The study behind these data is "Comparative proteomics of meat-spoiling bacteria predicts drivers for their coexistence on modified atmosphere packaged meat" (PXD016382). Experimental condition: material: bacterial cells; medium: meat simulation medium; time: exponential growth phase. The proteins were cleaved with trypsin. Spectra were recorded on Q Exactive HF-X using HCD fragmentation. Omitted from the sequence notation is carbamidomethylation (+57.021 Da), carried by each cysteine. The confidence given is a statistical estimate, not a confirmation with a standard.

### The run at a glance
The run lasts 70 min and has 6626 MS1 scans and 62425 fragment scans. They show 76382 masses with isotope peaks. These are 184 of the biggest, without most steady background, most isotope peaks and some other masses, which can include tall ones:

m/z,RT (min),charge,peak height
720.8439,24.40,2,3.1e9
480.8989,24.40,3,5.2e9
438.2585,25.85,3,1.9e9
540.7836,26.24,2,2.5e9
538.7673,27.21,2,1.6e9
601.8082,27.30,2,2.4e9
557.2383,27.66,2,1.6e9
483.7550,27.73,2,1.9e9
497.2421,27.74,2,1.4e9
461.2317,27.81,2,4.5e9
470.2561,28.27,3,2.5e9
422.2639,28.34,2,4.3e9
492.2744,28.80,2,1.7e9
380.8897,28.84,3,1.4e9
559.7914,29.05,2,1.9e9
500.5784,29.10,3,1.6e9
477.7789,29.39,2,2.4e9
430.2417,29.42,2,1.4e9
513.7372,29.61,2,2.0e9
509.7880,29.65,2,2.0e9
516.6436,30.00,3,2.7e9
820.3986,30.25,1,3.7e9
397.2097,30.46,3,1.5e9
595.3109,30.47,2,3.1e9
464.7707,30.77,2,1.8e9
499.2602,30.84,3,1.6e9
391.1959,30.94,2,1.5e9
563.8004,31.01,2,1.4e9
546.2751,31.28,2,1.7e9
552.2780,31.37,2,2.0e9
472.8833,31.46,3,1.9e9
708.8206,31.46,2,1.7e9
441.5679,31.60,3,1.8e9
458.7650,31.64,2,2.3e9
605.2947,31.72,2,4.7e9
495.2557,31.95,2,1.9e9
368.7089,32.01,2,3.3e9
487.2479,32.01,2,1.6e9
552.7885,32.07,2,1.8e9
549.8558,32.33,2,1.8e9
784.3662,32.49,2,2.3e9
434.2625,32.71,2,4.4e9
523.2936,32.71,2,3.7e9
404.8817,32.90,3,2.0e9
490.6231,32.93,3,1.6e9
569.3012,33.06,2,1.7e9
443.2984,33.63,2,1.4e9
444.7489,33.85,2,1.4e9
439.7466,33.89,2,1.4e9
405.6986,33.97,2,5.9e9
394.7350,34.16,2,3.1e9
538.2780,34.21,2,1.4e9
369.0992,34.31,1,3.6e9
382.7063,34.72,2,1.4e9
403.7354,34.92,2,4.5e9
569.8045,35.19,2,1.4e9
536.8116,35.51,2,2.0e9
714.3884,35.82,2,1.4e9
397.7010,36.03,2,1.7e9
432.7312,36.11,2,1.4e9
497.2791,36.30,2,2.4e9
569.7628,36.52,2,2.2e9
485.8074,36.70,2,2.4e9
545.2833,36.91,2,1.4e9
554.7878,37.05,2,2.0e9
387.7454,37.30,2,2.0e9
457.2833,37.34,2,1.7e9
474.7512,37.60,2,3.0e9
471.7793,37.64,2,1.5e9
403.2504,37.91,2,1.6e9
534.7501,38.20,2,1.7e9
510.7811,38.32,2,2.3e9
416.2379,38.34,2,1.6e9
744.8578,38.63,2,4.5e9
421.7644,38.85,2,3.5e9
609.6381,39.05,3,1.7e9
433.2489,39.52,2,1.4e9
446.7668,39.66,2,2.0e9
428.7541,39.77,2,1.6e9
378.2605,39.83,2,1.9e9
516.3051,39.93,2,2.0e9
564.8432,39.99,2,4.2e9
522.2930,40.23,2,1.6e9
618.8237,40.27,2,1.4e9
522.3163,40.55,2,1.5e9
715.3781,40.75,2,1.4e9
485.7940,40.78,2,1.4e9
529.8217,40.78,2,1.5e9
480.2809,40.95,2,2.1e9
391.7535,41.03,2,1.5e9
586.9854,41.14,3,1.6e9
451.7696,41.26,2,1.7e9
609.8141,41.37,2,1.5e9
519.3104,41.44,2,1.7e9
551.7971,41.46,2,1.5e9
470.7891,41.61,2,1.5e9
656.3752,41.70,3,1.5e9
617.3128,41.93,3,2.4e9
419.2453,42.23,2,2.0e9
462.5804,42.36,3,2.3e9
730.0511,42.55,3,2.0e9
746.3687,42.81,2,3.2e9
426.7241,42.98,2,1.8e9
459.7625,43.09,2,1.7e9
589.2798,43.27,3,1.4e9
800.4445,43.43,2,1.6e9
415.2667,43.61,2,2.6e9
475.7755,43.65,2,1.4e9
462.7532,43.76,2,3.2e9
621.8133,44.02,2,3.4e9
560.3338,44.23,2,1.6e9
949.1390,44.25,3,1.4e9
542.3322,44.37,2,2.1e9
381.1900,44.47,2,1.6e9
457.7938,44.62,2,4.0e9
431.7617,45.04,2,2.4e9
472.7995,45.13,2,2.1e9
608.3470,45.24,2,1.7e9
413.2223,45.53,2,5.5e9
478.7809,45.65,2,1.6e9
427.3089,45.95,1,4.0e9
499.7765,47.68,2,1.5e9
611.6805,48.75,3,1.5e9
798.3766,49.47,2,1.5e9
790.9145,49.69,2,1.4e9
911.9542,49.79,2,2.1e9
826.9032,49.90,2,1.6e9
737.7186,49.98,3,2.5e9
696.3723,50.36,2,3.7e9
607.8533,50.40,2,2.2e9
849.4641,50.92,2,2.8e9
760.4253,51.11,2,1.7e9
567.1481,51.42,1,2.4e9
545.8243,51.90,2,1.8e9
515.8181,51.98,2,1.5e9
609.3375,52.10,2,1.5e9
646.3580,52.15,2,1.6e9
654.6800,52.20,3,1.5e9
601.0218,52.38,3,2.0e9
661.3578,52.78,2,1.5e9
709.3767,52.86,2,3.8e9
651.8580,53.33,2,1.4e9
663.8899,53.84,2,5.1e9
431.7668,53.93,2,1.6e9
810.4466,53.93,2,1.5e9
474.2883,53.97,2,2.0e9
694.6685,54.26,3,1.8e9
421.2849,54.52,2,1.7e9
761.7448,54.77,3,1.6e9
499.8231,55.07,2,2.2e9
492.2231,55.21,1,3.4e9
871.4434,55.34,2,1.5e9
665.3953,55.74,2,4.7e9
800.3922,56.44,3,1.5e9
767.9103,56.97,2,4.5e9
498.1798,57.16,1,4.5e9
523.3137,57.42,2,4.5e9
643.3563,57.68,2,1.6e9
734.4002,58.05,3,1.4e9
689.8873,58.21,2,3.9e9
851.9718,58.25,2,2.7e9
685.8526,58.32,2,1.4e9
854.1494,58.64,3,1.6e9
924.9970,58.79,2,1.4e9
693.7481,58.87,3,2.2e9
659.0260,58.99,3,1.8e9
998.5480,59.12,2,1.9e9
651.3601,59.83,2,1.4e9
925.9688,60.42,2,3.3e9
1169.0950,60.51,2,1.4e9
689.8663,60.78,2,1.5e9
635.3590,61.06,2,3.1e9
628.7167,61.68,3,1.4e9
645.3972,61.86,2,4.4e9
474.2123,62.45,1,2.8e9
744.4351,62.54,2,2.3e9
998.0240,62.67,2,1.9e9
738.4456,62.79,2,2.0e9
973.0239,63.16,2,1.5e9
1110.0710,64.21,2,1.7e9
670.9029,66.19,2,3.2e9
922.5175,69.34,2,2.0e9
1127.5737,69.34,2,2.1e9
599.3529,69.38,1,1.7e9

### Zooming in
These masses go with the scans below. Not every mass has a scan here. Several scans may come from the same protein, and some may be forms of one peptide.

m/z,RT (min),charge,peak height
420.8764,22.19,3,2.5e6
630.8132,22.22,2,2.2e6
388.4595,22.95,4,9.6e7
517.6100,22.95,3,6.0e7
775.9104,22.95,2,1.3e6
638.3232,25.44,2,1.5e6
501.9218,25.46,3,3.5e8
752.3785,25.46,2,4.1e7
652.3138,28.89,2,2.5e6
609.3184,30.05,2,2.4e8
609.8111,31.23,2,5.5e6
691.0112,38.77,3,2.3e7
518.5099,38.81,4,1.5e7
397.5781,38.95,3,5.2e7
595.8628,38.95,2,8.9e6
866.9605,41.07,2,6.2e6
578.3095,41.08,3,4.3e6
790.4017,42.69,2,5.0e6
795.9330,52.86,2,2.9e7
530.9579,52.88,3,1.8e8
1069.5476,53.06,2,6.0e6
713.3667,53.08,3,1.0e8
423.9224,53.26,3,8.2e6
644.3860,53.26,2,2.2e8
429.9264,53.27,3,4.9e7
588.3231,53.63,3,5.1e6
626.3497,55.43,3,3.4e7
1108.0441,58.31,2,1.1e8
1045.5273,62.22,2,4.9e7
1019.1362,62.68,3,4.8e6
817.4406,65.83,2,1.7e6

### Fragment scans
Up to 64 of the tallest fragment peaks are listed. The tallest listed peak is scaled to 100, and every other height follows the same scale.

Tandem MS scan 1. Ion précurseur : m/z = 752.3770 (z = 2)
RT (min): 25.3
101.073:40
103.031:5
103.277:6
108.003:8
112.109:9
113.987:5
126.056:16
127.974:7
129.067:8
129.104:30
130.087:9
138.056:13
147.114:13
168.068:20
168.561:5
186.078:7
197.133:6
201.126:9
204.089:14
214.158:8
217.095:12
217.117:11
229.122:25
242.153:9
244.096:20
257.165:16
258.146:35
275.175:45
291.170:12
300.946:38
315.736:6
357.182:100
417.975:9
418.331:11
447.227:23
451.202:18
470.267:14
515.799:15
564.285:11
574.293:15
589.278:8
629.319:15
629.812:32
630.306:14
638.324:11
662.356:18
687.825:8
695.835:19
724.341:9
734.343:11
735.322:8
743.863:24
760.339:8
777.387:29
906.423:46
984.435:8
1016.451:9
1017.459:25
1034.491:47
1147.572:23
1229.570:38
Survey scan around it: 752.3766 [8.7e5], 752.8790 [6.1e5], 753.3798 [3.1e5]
Proposed sequence: LDQLQEDSKGDQK (99%)
Peak identities: 101.073: imm. Q, 129.104: y1-H2O, 130.087: y1-NH3, 147.114: y1, 201.126: a2, 214.158: int. QL-CO, 229.122: b2, 242.153: int. QL, 244.096: int. DQ, 257.165: y2-H2O, 258.146: y2-NH3, 275.175: y2, 357.182: b3, 447.227: y4, 470.267: b4, 574.293: y10++, 629.319: y11-H2O++, 629.812: y11-NH3++, 638.324: y11++, 662.356: y6, 695.835: y12++, 743.863: p-NH3++, 777.387: y7, 906.423: y8, 1017.459: y9-NH3, 1034.491: y9, 1147.572: y10, 1229.570: b11

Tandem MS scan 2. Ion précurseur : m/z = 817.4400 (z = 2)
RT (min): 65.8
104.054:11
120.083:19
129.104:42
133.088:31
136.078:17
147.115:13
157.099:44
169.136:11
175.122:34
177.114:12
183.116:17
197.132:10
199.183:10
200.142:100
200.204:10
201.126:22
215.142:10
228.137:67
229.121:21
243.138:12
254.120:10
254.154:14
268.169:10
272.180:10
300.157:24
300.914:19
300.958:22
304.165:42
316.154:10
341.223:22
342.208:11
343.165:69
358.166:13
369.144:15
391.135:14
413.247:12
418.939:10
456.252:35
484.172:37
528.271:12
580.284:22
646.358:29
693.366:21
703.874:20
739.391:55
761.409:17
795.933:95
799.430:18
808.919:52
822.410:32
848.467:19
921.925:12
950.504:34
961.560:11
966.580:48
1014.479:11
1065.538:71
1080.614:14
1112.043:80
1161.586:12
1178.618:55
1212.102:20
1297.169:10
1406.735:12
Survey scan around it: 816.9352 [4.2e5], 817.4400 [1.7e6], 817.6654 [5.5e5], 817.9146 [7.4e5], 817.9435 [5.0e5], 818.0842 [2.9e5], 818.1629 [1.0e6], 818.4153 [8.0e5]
Proposed sequence: (carb)-IADLLDKEIFEER (90%)
Peak identities: 120.083: imm. F, 129.104: a1, 157.099: b1, 175.122: y1, 200.142: a2, 201.126: int. DL-CO, 215.142: int. EI-CO, 228.137: b2, 229.121: int. DL, 243.138: int. EI, 300.157: int. ADL, 304.165: y2, 342.208: int. DLL, 343.165: b3, 413.247: int. ADLL, 456.252: b4, 580.284: y4, 646.358: y10++, 693.366: y5, 703.874: y11++, 739.391: y12++, 808.919: p-NH3++, 822.410: y6, 950.504: y7, 1065.538: y8, 1161.586: y9-NH3, 1178.618: y9, 1406.735: y11

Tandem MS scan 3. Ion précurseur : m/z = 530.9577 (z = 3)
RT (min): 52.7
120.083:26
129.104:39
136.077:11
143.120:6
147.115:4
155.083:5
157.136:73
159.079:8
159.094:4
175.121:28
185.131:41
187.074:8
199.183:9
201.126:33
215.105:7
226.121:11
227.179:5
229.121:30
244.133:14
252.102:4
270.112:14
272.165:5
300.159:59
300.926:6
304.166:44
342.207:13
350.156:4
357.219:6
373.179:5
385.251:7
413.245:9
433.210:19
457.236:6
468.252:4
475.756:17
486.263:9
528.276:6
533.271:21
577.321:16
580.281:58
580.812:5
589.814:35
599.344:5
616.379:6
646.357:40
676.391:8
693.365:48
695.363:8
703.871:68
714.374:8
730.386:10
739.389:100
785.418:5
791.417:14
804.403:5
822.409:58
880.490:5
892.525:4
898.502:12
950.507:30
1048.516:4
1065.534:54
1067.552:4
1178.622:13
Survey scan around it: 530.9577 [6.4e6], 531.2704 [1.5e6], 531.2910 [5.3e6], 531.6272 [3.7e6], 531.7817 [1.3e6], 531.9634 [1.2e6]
Relative to scan 2, this peptide measures about 43.01 Da lighter. Recurring here: scan 2's y5, y6, y7, y8, y9, y10++, y11++ and y12++. Shifted by that mass: that scan's b3 to 300.159, b4 to 413.245.
Proposed sequence: IADLLDKEIFEER (99%)
Peak identities: 120.083: imm. F, 157.136: a2, 159.079: int. AD-CO, 175.121: y1, 185.131: b2, 187.074: int. AD, 199.183: int. LL-CO, 201.126: int. DL-CO, 227.179: int. LL, 229.121: int. DL, 244.133: int. DK, 272.165: a3, 300.159: b3, 304.166: y2, 342.207: int. DLL, 357.219: int. LDK, 373.179: int. DKE, 385.251: a4, 413.245: b4, 433.210: y3, 457.236: int. DLLD, 475.756: y7++, 486.263: int. LDKE, 533.271: y8++, 580.281: y4, 580.812: y9-H2O++, 589.814: y9++, 646.357: y10++, 693.365: y5, 695.363: y11-NH3++, 703.871: y11++, 730.386: y12-H2O++, 739.389: y12++, 804.403: y6-H2O, 822.409: y6, 880.490: b8-H2O, 898.502: b8, 950.507: y7, 1048.516: y8-NH3, 1065.534: y8, 1178.622: y9

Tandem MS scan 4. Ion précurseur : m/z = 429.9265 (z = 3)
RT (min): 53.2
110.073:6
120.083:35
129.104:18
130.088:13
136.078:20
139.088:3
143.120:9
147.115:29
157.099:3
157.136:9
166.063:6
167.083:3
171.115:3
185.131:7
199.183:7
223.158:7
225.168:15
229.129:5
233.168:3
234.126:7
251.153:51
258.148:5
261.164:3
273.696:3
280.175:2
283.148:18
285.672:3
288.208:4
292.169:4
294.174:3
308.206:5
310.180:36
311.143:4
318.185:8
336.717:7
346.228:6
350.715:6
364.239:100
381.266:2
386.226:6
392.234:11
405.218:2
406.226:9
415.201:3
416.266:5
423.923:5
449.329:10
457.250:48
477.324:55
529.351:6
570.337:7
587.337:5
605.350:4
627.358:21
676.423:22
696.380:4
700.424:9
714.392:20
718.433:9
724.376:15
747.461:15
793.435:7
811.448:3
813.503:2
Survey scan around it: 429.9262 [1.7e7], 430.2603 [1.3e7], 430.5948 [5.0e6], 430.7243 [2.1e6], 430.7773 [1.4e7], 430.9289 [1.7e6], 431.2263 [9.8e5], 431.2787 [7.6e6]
Proposed sequence: LHLIPSGIFYK (99%)
Peak identities: 110.073: imm. H, 120.083: imm. F, 129.104: y1-H2O, 130.088: y1-NH3, 136.078: imm. Y, 143.120: int. GI-CO, 147.115: y1, 171.115: int. GI, 223.158: a2, 229.129: y3++, 233.168: int. IF-CO, 251.153: b2, 258.148: int. SGI, 261.164: int. IF, 283.148: int. FY-CO, 285.672: y4++, 292.169: y2-H2O, 310.180: y2, 311.143: int. FY, 318.185: int. GIF, 346.228: b3-H2O, 350.715: b7-H2O++, 364.239: b3, 405.218: int. SGIF, 406.226: y7++, 416.266: b8++, 423.923: p-H2O+++, 449.329: a4, 457.250: y3, 477.324: b4, 570.337: y4, 627.358: y5, 696.380: y6-H2O, 700.424: b7-H2O, 714.392: y6, 718.433: b7, 793.435: y7-H2O, 811.448: y7, 813.503: b8-H2O

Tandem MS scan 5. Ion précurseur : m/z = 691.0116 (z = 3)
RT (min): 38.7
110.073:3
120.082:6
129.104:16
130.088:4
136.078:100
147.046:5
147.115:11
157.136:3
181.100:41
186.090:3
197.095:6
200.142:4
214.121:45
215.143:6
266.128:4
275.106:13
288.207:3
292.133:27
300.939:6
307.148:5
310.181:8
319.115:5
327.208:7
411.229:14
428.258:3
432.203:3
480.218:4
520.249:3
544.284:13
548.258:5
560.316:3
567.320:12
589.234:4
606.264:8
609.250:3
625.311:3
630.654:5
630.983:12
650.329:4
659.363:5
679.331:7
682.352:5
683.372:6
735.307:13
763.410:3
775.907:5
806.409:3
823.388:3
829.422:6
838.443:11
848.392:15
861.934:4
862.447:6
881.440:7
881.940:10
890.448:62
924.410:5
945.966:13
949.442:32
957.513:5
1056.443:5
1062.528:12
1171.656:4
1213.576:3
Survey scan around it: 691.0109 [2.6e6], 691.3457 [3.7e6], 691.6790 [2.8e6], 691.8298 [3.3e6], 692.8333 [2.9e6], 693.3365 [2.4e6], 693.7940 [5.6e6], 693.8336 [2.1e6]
Proposed sequence: YQGGDNAGHTIKFDGVTYK (99%)
Peak identities: 110.073: imm. H, 120.082: imm. F, 129.104: y1-H2O, 130.088: y1-NH3, 136.078: imm. Y, 147.115: y1, 186.090: int. QG, 215.143: int. TI, 266.128: int. AGH, 275.106: b2-NH3, 292.133: b2, 310.181: y2, 411.229: y3, 567.320: y5, 682.352: y6, 683.372: y12++, 775.907: y14++, 829.422: y7, 861.934: y16++, 881.440: y17-H2O++, 881.940: y17-NH3++, 890.448: y17++, 945.966: y18-NH3++, 957.513: y8, 1171.656: y10

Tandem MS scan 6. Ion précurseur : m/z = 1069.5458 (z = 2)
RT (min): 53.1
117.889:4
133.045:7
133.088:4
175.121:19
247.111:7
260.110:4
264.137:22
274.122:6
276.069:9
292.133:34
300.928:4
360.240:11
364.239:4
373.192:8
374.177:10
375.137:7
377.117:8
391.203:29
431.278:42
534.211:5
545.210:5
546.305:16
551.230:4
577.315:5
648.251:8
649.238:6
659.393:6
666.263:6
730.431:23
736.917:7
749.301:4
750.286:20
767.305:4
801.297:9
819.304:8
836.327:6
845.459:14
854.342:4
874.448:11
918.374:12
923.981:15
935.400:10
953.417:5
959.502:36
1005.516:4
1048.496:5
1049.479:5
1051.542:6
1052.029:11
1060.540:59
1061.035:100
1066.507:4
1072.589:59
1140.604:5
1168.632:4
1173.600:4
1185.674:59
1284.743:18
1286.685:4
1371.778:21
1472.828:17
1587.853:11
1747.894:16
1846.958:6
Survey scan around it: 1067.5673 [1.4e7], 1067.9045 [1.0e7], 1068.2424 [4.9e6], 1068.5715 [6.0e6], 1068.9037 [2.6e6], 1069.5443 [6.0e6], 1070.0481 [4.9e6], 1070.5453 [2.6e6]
Proposed sequence: QYVCDTSVILNDALDAGKR (99%)
Peak identities: 133.045: imm. C(cam), 175.121: y1, 260.110: int. VC, 264.137: a2, 274.122: b2-H2O, 276.069: int. CD, 292.133: b2, 360.240: y3, 373.192: b3-H2O, 374.177: b3-NH3, 375.137: int. VCD, 377.117: int. CDT, 391.203: b3, 431.278: y4, 534.211: b4-NH3, 546.305: y5, 551.230: b4, 648.251: b5-H2O, 649.238: b5-NH3, 659.393: y6, 666.263: b5, 730.431: y7, 736.917: y14++, 749.301: b6-H2O, 750.286: b6-NH3, 836.327: b7-H2O, 845.459: y8, 854.342: b7, 874.448: y16++, 923.981: y17++, 935.400: b8-H2O, 953.417: b8, 959.502: y9, 1005.516: y18++, 1048.496: b9-H2O, 1049.479: b9-NH3, 1060.540: p-H2O++, 1061.035: p-NH3++, 1066.507: b9, 1072.589: y10, 1185.674: y11, 1284.743: y12, 1371.778: y13, 1472.828: y14, 1587.853: y15, 1747.894: y16, 1846.958: y17

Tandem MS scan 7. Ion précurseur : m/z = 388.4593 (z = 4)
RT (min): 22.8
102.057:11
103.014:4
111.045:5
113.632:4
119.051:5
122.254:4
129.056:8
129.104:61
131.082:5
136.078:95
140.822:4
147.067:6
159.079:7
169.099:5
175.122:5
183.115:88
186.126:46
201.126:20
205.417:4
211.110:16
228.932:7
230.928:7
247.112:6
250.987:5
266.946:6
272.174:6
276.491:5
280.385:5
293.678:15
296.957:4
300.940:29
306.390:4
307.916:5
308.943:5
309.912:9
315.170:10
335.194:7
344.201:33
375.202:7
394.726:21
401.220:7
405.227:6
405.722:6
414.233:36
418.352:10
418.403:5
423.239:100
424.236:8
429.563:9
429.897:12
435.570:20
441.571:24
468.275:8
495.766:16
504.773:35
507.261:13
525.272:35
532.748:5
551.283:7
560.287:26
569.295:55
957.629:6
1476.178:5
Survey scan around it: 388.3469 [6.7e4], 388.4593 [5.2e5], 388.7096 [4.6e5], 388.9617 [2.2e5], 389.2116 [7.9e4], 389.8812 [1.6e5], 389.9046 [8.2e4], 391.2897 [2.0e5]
Proposed sequence: EVGKEYGTTTGRPR (99%)
Peak identities: 102.057: a1, 131.082: int. GT-CO, 136.078: imm. Y, 159.079: int. GT, 175.122: y1, 186.126: int. GK, 201.126: a2, 211.110: b2-H2O, 272.174: y2, 293.678: y5++, 315.170: int. GKE, 335.194: y6-H2O++, 344.201: y6++, 394.726: y7++, 414.233: b4, 423.239: y8++, 441.571: y12+++, 468.275: y4-NH3, 495.766: y9-H2O++, 504.773: y9++, 525.272: b5-H2O, 560.287: y10-H2O++, 569.295: y10++

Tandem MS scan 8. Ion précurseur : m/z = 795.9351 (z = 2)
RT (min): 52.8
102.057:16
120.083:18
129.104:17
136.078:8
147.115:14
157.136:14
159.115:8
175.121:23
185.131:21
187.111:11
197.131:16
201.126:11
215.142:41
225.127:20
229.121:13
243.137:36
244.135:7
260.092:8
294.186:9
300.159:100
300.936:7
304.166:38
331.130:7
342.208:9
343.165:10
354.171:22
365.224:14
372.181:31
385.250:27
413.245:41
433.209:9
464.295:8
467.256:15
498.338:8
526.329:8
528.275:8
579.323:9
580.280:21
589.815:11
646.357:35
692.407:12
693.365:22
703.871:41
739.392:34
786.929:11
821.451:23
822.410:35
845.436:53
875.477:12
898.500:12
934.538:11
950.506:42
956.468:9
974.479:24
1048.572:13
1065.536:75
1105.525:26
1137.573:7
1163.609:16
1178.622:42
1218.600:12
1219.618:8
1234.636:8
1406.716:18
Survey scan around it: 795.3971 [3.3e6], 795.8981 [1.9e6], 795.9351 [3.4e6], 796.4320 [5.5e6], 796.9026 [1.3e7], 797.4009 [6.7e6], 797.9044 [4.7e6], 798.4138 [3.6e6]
The same neutral mass as scan 3, at another charge and at about the same time. The peaks in common include that scan's y6, y7, y8, y9, y9++, y10++, y11++ and y12++.
Proposed sequence: IADLLDKEIFEER (99%)
Peak identities: 102.057: imm. E, 120.083: imm. F, 157.136: a2, 175.121: y1, 185.131: b2, 201.126: int. DL-CO, 215.142: int. EI-CO, 225.127: int. EI-H2O, 229.121: int. DL, 243.137: int. EI, 300.159: b3, 304.166: y2, 342.208: int. DLL, 385.250: a4, 413.245: b4, 433.209: y3, 498.338: a5, 526.329: b5, 580.280: y4, 589.815: y9++, 646.357: y10++, 693.365: y5, 703.871: y11++, 739.392: y12++, 786.929: p-H2O++, 822.410: y6, 898.500: b8, 950.506: y7, 1065.536: y8, 1178.622: y9
Looks chimeric with: VSGDADNLELDVAFK, charge 2, m/z 796.90; its peaks: 147.115: y1, 187.111: b2, 244.135: b3, 294.186: y2, 365.224: y3, 464.295: y4, 579.323: y5, 692.407: y6, 821.451: y7, 934.538: y8, 1163.609: y10

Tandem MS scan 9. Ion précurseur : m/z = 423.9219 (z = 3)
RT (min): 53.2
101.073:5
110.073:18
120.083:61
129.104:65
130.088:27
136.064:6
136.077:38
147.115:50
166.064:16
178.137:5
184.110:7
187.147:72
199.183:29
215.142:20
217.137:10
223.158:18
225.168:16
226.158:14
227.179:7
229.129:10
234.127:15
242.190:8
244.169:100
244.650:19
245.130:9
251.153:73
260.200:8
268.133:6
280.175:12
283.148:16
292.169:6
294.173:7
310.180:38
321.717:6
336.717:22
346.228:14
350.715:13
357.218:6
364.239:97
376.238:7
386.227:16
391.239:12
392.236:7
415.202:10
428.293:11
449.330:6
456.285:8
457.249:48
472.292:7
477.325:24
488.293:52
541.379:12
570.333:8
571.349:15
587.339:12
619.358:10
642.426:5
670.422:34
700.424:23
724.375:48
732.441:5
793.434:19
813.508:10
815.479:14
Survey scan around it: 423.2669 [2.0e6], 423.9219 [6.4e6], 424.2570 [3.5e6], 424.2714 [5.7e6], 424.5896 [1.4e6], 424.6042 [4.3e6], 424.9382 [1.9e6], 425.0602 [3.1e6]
Against scan 4, the neutral mass is about 18.01 Da lighter. Shared peaks include scan 4's b2, b3, b4, y1, y2, y3, y3++ and y4. Shifted by that mass: that scan's b7 to 700.424, y7 to 793.434.
Proposed sequence: LHLIPS(-h2o)GIFYK (85%)
Peak identities: 110.073: imm. H, 120.083: imm. F, 129.104: y1-H2O, 130.088: y1-NH3, 136.077: imm. Y, 147.115: y1, 199.183: int. LI-CO, 223.158: a2, 227.179: int. LI, 229.129: y3++, 251.153: b2, 292.169: y2-H2O, 310.180: y2, 346.228: b3-H2O, 350.715: b7++, 364.239: b3, 386.227: y10+++, 449.330: a4, 457.249: y3, 477.325: b4, 570.333: y4, 700.424: b7, 793.434: y7, 813.508: b8

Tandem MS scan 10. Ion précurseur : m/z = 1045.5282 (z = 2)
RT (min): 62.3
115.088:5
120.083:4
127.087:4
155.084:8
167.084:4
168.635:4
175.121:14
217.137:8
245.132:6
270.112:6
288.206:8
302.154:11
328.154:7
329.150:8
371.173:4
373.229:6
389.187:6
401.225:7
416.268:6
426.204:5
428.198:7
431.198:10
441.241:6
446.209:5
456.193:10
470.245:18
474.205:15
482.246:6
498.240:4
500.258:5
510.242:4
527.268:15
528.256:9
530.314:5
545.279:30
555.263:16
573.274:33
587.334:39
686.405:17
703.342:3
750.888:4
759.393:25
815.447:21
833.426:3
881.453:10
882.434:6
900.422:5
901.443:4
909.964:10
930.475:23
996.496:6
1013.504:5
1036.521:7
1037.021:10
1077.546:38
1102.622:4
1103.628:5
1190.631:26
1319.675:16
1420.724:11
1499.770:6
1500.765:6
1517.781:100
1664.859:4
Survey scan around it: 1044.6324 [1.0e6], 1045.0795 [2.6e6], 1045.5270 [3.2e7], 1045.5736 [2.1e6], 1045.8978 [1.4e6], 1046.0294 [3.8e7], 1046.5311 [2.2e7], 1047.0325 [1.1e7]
Proposed sequence: VGDGPFPTELFDEVGNQIR (99%)
Peak identities: 120.083: imm. F, 127.087: int. GP-CO, 155.084: int. GP, 175.121: y1, 217.137: int. PF-CO, 245.132: int. PF, 270.112: int. DGP, 288.206: y2, 302.154: int. GPF, 328.154: int. PTE, 329.150: b4, 416.268: y3, 426.204: b5, 441.241: int. PTEL, 530.314: y4, 545.279: a6, 555.263: b6-H2O, 573.274: b6, 587.334: y5, 686.405: y6, 703.342: int. PTELFD, 759.393: y13++, 815.447: y7, 881.453: y15++, 900.422: b9, 909.964: y16++, 930.475: y8, 1013.504: b10, 1036.521: p-H2O++, 1037.021: p-NH3++, 1077.546: y9, 1190.631: y10, 1319.675: y11, 1420.724: y12, 1499.770: y13-H2O, 1500.765: y13-NH3, 1517.781: y13, 1664.859: y14

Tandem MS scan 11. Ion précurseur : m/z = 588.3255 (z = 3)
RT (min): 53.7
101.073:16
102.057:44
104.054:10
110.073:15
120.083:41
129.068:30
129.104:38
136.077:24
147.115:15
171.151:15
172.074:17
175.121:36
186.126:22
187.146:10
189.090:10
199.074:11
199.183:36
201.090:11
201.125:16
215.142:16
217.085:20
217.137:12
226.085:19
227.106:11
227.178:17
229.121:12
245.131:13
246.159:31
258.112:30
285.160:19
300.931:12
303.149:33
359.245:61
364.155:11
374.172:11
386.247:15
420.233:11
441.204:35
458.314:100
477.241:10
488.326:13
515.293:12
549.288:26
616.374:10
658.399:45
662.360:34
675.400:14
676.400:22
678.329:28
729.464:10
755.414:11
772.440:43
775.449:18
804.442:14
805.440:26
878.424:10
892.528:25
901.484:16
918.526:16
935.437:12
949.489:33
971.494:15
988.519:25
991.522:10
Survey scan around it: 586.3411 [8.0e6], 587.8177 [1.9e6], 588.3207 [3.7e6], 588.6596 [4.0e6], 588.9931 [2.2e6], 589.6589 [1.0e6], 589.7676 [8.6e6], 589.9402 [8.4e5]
Proposed sequence: GKITDFLSENAEVIAR (99%)
Peak identities: 102.057: imm. E, 120.083: imm. F, 175.121: y1, 186.126: b2, 246.159: y2, 359.245: y3, 364.155: int. TDF, 458.314: y4, 477.241: int. ITDF, 515.293: b5, 658.399: y6, 662.360: b6, 755.414: y7-NH3, 772.440: y7, 775.449: b7, 901.484: y8, 971.494: y9-NH3, 988.519: y9, 991.522: b9

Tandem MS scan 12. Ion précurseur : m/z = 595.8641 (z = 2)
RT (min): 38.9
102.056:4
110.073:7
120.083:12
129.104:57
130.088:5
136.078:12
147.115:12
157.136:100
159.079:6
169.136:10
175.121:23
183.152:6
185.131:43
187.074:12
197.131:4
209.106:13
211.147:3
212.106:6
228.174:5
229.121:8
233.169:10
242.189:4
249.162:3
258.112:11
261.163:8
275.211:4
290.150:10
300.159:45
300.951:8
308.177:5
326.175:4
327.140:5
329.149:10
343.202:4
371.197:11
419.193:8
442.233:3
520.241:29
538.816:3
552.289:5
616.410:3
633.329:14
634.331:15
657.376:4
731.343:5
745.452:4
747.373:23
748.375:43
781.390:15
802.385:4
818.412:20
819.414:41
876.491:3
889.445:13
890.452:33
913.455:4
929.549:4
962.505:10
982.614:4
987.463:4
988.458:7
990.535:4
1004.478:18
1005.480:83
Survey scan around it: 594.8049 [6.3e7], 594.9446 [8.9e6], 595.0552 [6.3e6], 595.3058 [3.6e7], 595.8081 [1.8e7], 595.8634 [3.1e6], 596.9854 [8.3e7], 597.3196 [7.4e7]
Proposed sequence: AHVILPYHIK (90%)
Peak identities: 110.073: imm. H, 129.104: y1-H2O, 130.088: y1-NH3, 136.078: imm. Y, 147.115: y1, 209.106: b2, 242.189: y2-H2O, 308.177: b3, 657.376: y5, 982.614: y8
Looks chimeric with: ALDAANLTEDR, charge 2, m/z 594.80; its peaks: 175.121: y1, 185.131: b2, 290.150: y2, 300.159: b3, 371.197: b4, 419.193: y3, 442.233: b5, 520.241: y4, 633.329: y5, 747.373: y6, 818.412: y7, 889.445: y8, 1004.478: y9

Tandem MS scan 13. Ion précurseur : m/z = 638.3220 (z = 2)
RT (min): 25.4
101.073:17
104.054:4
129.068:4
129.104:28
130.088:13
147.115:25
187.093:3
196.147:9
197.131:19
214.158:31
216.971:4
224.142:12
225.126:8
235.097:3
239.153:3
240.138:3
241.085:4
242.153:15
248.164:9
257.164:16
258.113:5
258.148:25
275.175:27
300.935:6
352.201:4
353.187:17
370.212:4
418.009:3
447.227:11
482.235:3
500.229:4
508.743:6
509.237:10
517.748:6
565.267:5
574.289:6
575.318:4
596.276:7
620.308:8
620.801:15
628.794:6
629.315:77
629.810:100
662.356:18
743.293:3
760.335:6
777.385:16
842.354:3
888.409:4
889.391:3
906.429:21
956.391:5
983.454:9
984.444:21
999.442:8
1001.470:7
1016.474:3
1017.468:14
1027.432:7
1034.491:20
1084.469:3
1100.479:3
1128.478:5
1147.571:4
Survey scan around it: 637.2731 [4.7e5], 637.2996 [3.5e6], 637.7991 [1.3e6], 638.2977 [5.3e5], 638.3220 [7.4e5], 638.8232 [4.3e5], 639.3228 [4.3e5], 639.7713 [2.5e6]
Compared with scan 1, this peptide measures about 228.11 Da lighter. The two peak together, so the shorter may have broken off the longer in the ion source. Recurring here: that scan's y2, y4, y6, y7, y8, y9, y10 and y10++. Moved by the same mass: scan 1's b4 to 242.153 (b2 here), b11 to 1001.470 (b9 here).
Proposed sequence: QLQEDSKGDQK (99%)
Peak identities: 101.073: a1, 129.104: y1-H2O, 130.088: y1-NH3, 147.115: y1, 214.158: a2, 224.142: b2-H2O, 225.126: b2-NH3, 242.153: b2, 257.164: y2-H2O, 258.113: int. QE, 258.148: y2-NH3, 275.175: y2, 352.201: b3-H2O, 353.187: b3-NH3, 370.212: b3, 447.227: y4, 482.235: b4-NH3, 508.743: y9-H2O++, 509.237: y9-NH3++, 517.748: y9++, 565.267: b10++, 574.289: y10++, 575.318: y5, 596.276: b5-H2O, 629.315: p-H2O++, 629.810: p-NH3++, 662.356: y6, 777.385: y7, 888.409: y8-H2O, 889.391: y8-NH3, 906.429: y8, 983.454: b9-H2O, 984.444: b9-NH3, 1001.470: b9, 1016.474: y9-H2O, 1017.468: y9-NH3, 1034.491: y9, 1147.571: y10

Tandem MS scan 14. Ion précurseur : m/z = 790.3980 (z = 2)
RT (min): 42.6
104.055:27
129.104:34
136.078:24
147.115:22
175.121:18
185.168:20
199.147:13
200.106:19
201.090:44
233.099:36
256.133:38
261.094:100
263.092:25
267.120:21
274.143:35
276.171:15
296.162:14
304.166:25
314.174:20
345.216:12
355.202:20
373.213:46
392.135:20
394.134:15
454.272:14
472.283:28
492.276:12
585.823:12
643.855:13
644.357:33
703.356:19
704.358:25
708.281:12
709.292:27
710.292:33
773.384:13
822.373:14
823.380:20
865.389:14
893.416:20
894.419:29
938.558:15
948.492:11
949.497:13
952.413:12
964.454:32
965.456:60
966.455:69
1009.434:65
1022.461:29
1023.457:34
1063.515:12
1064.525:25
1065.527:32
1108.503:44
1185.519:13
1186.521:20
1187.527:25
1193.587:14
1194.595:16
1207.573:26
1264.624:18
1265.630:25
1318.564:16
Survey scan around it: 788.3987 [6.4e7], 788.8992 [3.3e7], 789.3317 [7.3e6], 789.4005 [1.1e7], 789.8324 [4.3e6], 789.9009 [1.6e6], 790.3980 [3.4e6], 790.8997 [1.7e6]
Proposed sequence: SSVVVVGTQW(diox)GDEGK (80%)
Peak identities: 129.104: y1-H2O, 147.115: y1, 256.133: b3-H2O, 274.143: b3, 345.216: a4, 355.202: b4-H2O, 373.213: b4, 454.272: b5-H2O, 472.283: b5, 703.356: y13++, 952.413: y8, 1009.434: y9, 1108.503: y10, 1207.573: y11

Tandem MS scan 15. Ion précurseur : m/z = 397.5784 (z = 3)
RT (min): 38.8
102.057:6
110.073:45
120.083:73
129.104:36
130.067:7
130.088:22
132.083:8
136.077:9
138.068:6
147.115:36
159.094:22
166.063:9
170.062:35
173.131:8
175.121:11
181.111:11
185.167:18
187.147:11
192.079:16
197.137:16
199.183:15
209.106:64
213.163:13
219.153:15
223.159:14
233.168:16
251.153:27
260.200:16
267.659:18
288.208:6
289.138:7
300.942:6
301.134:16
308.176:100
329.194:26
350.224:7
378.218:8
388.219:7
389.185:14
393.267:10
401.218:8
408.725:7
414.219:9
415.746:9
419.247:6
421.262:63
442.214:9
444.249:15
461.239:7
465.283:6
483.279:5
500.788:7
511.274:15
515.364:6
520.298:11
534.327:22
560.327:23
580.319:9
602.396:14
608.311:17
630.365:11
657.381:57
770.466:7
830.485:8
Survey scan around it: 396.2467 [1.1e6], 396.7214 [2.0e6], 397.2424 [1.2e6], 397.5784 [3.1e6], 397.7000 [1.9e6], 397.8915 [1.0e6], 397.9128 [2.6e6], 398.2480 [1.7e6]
The same neutral mass as scan 12, at another charge and at about the same time. Shared peaks include that scan's b2, b3, y1 and y5.
Proposed sequence: AHVILPYHIK (99%)
Peak identities: 110.073: imm. H, 129.104: y1-H2O, 130.088: y1-NH3, 136.077: imm. Y, 147.115: y1, 181.111: a2, 185.167: int. VI-CO, 209.106: b2, 213.163: int. VI, 223.159: int. HI-CO, 251.153: int. HI, 260.200: y2, 301.134: int. YH, 308.176: b3, 329.194: y5++, 350.224: int. HVI, 393.267: a4, 414.219: int. YHI, 421.262: b4, 511.274: int. LPYH, 560.327: y4, 657.381: y5, 770.466: y6

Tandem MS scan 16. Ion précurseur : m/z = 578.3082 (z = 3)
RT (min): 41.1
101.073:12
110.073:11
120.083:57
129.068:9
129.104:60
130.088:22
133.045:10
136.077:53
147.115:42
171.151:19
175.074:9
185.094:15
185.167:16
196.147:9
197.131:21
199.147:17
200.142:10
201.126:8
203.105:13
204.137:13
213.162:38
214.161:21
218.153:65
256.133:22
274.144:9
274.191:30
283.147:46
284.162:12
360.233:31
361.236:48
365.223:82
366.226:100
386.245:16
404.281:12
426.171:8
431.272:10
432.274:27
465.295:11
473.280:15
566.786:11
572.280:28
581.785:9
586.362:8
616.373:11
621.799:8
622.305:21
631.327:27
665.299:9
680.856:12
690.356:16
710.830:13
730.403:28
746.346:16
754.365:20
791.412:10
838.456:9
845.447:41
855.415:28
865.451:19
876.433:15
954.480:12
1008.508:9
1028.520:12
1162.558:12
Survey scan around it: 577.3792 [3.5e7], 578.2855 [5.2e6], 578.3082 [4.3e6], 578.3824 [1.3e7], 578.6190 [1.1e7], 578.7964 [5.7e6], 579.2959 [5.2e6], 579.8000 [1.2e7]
Proposed sequence: SSVVVVGTQWGDEGKGK (90%)
Peak identities: 101.073: imm. Q, 129.104: y1-H2O, 130.088: y1-NH3, 147.115: y1, 175.074: b2, 204.137: y2, 256.133: b3-H2O, 274.144: b3, 581.785: y11++, 631.327: y12++, 680.856: y13++, 690.356: y7, 876.433: y8, 1162.558: y11
Looks chimeric with: QLACQYMDHLSPAAK, charge 3, m/z 578.28; its peaks: 218.153: y2, 386.245: y4, 473.280: y5, 586.362: y6, 838.456: y8

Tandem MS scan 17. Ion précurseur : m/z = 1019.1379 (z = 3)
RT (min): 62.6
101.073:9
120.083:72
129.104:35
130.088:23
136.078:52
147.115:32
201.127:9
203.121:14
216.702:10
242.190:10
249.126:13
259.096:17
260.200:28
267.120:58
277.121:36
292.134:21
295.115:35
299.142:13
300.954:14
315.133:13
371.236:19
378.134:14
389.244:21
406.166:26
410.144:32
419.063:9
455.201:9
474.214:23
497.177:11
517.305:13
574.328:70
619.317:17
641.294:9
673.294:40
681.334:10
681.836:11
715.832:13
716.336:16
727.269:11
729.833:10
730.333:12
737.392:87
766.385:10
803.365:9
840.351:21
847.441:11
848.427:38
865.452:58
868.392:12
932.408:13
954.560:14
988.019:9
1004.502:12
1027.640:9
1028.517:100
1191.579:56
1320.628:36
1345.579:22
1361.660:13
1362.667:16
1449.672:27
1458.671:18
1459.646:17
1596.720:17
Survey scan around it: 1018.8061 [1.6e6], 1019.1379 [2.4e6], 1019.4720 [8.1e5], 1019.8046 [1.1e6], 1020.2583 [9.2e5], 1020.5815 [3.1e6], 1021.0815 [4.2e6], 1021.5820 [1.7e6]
Proposed sequence: M(ox)FDSTELKFDDIFEEYYQYGQELK via the M+1 peak (99%)
Peak identities: 101.073: imm. Q, 120.083: imm. F, 129.104: y1-H2O, 130.088: y1-NH3, 136.078: imm. Y, 147.115: y1, 242.190: y2-H2O, 249.126: int. FE-CO, 259.096: int. EE, 260.200: y2, 267.120: a2, 277.121: int. FE, 292.134: int. YQ, 295.115: b2, 315.133: int. GQE, 371.236: y3-H2O, 378.134: int. FDD, 389.244: y3, 406.166: int. FEE, 410.144: b3, 455.201: int. YYQ, 497.177: b4, 517.305: y4, 574.328: y5, 673.294: b11++, 716.336: y11-H2O++, 727.269: b6, 729.833: b12++, 730.333: b12++ M+1, 737.392: y6, 803.365: b13++, 840.351: b7, 847.441: y7-H2O, 848.427: y7-NH3, 865.452: y7, 932.408: b15++, 1028.517: y8, 1191.579: y9, 1320.628: y10, 1345.579: b11, 1449.672: y11, 1458.671: b12

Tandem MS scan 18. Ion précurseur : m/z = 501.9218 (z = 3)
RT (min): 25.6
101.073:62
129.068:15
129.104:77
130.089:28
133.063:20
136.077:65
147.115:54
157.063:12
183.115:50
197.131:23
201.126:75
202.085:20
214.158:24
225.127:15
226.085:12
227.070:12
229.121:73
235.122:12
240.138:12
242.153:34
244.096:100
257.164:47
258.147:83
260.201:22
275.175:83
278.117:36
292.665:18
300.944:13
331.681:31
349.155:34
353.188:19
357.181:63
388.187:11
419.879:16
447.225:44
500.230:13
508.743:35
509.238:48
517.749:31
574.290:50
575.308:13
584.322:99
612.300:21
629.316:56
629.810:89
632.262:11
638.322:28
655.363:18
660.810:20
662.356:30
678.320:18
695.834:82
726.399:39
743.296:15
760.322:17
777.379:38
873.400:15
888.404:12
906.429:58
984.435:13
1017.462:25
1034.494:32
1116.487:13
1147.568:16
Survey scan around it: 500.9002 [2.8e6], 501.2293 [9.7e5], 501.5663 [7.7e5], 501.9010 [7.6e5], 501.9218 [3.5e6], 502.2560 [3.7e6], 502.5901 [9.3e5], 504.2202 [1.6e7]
The same neutral mass as scan 1, at another charge and at about the same time. The peaks in common include that scan's y6, y7, y8, y9, y10, y10++, y11++ and y12++.
Proposed sequence: LDQLQEDSKGDQK (99%)
Peak identities: 101.073: imm. Q, 129.104: y1-H2O, 130.089: y1-NH3, 147.115: y1, 201.126: a2, 214.158: int. QL-CO, 229.121: b2, 242.153: int. QL, 244.096: int. DQ, 257.164: y2-H2O, 258.147: y2-NH3, 275.175: y2, 331.681: y6++, 357.181: b3, 388.187: int. DSKG, 447.225: y4, 508.743: y9-H2O++, 509.238: y9-NH3++, 517.749: y9++, 574.290: y10++, 629.316: y11-H2O++, 629.810: y11-NH3++, 638.322: y11++, 662.356: y6, 695.834: y12++, 777.379: y7, 906.429: y8, 1017.462: y9-NH3, 1034.494: y9, 1147.568: y10
Looks chimeric with: YNAAPGTGPR, charge 2, m/z 502.26; its peaks: 278.117: b2, 349.155: b3, 584.322: y6, 655.363: y7, 726.399: y8

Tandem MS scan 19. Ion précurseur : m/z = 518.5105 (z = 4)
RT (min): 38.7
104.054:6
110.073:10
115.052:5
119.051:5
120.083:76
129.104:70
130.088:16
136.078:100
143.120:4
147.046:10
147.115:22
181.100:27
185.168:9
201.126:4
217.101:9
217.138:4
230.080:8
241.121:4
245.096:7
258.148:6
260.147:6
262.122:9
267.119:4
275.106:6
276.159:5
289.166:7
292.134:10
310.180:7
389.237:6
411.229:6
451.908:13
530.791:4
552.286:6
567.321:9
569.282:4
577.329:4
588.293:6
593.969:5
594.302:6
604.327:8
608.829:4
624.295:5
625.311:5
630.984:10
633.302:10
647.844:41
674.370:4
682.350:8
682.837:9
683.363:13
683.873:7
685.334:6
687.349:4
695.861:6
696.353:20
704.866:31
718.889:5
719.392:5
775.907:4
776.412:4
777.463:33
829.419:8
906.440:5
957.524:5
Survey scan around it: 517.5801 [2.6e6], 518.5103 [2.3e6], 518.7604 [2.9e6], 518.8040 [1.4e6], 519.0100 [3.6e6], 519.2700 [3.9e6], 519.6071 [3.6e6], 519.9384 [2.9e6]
Same neutral mass as scan 5, in a different charge state and at about the same time. The peaks in common include that scan's y1, y2, y3, y5, y6, y7, y8 and y14++.
Proposed sequence: YQGGDNAGHTIKFDGVTYK (99%)
Peak identities: 110.073: imm. H, 120.083: imm. F, 129.104: y1-H2O, 130.088: y1-NH3, 136.078: imm. Y, 147.115: y1, 230.080: int. GGD, 258.148: int. GVT, 275.106: b2-NH3, 292.134: b2, 310.180: y2, 411.229: y3, 567.321: y5, 577.329: y10-H2O++, 593.969: y17+++, 594.302: y17+++ M+1, 674.370: y12-H2O++, 682.350: y6, 718.889: y13++, 719.392: y13++ M+1, 775.907: y14++, 776.412: y14++ M+1, 829.419: y7, 957.524: y8

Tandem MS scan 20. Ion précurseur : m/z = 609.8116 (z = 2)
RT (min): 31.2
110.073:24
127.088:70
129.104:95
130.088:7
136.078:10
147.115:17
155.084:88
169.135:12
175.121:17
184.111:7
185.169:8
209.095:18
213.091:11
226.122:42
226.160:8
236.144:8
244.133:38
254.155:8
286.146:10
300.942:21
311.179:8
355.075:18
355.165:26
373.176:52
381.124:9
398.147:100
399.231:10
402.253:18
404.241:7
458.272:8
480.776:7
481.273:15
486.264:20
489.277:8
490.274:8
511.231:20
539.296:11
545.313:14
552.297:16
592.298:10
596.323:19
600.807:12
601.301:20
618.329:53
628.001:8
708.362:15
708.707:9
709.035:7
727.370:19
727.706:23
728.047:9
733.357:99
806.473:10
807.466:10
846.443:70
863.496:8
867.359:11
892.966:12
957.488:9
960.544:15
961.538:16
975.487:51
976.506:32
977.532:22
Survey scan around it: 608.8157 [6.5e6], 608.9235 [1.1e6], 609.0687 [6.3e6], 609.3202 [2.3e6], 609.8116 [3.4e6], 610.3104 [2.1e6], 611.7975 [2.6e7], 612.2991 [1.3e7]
Proposed sequence: DKEIN(deam)TDNLR (99%)
Peak identities: 175.121: y1, 226.122: b2-H2O, 244.133: b2, 355.165: b3-H2O, 373.176: b3, 402.253: y3, 486.264: b4, 552.297: y9++, 600.807: p-H2O++, 601.301: y5-NH3, 618.329: y5, 733.357: y6, 846.443: y7, 975.487: y8

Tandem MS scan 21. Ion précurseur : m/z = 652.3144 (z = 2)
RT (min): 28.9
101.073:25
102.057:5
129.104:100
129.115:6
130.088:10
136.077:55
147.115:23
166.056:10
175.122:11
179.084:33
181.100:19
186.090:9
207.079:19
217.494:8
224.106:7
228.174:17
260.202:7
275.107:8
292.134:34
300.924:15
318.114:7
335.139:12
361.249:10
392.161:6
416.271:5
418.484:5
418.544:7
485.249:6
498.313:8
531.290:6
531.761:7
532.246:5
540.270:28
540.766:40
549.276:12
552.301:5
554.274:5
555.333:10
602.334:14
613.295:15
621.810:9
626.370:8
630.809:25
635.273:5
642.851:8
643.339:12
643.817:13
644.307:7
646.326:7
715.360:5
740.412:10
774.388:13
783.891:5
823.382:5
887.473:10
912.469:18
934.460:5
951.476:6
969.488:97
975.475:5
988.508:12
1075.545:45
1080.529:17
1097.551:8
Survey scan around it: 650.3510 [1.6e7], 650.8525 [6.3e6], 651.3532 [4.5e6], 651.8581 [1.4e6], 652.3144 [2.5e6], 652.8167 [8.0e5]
Proposed sequence: (carb)-YQGGDNAGHTIK (85%)
Peak identities: 101.073: imm. Q, 129.104: y1-H2O, 130.088: y1-NH3, 136.077: imm. Y, 147.115: y1, 179.084: a1, 186.090: int. QG, 207.079: b1, 260.202: y2, 318.114: b2-NH3, 335.139: b2, 361.249: y3, 392.161: b3, 485.249: y10++, 498.313: y4, 540.270: y11-H2O++, 540.766: y11-NH3++, 549.276: y11++, 555.333: y5, 626.370: y6, 740.412: y7, 912.469: y9, 951.476: y10-H2O, 969.488: y10, 1080.529: y11-NH3, 1097.551: y11

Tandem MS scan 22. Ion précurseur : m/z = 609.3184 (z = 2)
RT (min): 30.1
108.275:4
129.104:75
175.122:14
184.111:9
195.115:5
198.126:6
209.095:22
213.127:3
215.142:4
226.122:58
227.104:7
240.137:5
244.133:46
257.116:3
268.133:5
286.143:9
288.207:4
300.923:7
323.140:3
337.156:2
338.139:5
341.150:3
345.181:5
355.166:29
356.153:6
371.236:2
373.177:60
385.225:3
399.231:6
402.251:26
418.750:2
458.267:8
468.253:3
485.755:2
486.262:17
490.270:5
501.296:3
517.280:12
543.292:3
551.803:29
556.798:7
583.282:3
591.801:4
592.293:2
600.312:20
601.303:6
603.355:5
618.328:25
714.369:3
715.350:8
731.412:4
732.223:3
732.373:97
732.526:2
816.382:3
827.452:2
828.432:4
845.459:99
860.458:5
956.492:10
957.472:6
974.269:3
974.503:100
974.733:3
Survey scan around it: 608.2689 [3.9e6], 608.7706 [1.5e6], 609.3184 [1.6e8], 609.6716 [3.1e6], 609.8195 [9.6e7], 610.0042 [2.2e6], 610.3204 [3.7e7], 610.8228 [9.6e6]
Compared with scan 20, the neutral mass is about 0.99 Da lighter. Shared peaks include scan 20's b2, b3, b4, y1, y3 and y5. Moved by the same mass, divided by the ion's charge: that scan's y6 to 732.373, y7 to 845.459, y8 to 974.503, y9++ to 551.803.
Proposed sequence: DKEINTDNLR (99%)
Peak identities: 175.122: y1, 226.122: b2-H2O, 227.104: b2-NH3, 244.133: b2, 288.207: y2, 345.181: a3, 355.166: b3-H2O, 356.153: b3-NH3, 371.236: int. KEI, 373.177: b3, 385.225: y3-NH3, 402.251: y3, 458.267: a4, 468.253: b4-H2O, 486.262: b4, 517.280: y4, 543.292: y9-NH3++, 551.803: y9++, 583.282: b5-NH3, 600.312: p-H2O++, 601.303: y5-NH3, 618.328: y5, 714.369: y6-H2O, 715.350: y6-NH3, 732.373: y6, 816.382: b7, 827.452: y7-H2O, 828.432: y7-NH3, 845.459: y7, 956.492: y8-H2O, 957.472: y8-NH3, 974.503: y8
Looks chimeric with: ETQEQIDTVR, charge 2, m/z 609.81; its peaks: 490.270: y4, 603.355: y5, 731.412: y6, 860.458: y7

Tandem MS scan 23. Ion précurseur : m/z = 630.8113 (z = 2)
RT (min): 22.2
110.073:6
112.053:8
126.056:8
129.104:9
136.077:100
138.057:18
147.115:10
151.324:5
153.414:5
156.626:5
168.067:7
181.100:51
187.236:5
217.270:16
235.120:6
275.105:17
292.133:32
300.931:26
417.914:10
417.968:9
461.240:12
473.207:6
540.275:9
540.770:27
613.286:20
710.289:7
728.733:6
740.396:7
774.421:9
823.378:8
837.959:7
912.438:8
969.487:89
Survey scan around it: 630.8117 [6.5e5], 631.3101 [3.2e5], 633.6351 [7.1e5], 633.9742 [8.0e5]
Compared with scan 21, the neutral mass is about 43.01 Da lighter. Recurring here: scan 21's y1 and y10. Shifted by that mass: that scan's b2 to 292.133.
Proposed sequence: YQGGDNAGHTIK (90%)
Peak identities: 110.073: imm. H, 129.104: y1-H2O, 136.077: imm. Y, 147.115: y1, 275.105: b2-NH3, 292.133: b2, 540.275: y11-H2O++, 540.770: y11-NH3++, 969.487: y10

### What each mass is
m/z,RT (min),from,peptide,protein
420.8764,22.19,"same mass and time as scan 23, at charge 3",YQGGDNAGHTIK,purA
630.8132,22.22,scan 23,YQGGDNAGHTIK,purA
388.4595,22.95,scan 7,EVGKEYGTTTGRPR,purA
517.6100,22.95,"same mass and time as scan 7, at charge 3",EVGKEYGTTTGRPR,purA
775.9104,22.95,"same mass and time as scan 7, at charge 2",EVGKEYGTTTGRPR,purA
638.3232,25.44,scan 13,QLQEDSKGDQK,purA
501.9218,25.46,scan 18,LDQLQEDSKGDQK,purA
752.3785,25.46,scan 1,LDQLQEDSKGDQK,purA
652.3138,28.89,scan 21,(carb)-YQGGDNAGHTIK,purA
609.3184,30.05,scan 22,DKEINTDNLR,purA
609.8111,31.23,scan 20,DKEIN(deam)TDNLR,purA
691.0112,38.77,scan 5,YQGGDNAGHTIKFDGVTYK,purA
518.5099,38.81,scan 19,YQGGDNAGHTIKFDGVTYK,purA
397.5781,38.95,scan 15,AHVILPYHIK,purA
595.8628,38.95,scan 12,AHVILPYHIK,purA
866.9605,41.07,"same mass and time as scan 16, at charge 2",SSVVVVGTQWGDEGKGK,purA
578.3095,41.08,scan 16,SSVVVVGTQWGDEGKGK,purA
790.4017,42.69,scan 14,SSVVVVGTQW(diox)GDEGK (uncertain),"purA, if the peptide is right"
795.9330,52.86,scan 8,IADLLDKEIFEER,purA
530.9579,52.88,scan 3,IADLLDKEIFEER,purA
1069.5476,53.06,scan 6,QYVCDTSVILNDALDAGKR,purA
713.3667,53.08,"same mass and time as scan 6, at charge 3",QYVCDTSVILNDALDAGKR,purA
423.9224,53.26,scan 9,LHLIPS(-h2o)GIFYK,purA
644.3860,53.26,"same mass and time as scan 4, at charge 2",LHLIPSGIFYK,purA
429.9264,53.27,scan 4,LHLIPSGIFYK,purA
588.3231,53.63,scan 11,GKITDFLSENAEVIAR,purA
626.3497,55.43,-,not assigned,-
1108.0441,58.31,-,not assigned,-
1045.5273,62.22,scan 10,VGDGPFPTELFDEVGNQIR,purA
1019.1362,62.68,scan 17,M(ox)FDSTELKFDDIFEEYYQYGQELK via the M+1 peak,purA
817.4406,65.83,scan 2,(carb)-IADLLDKEIFEER,purA

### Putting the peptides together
- Scans 1, 2, 3, 4, 5, 6, 7, 8, 9, 10, 11, 12, 13, 15, 16, 17, 18, 19, 20, 21, 22 and 23: 14 peptides of Adenylosuccinate synthetase (purA, A0AAW9K7M9). These scans cover residues 2-62, 88-97, 102-124, 147-159, 174-216 and 272-304 of its 430 residues. Scan 14 may belong here too.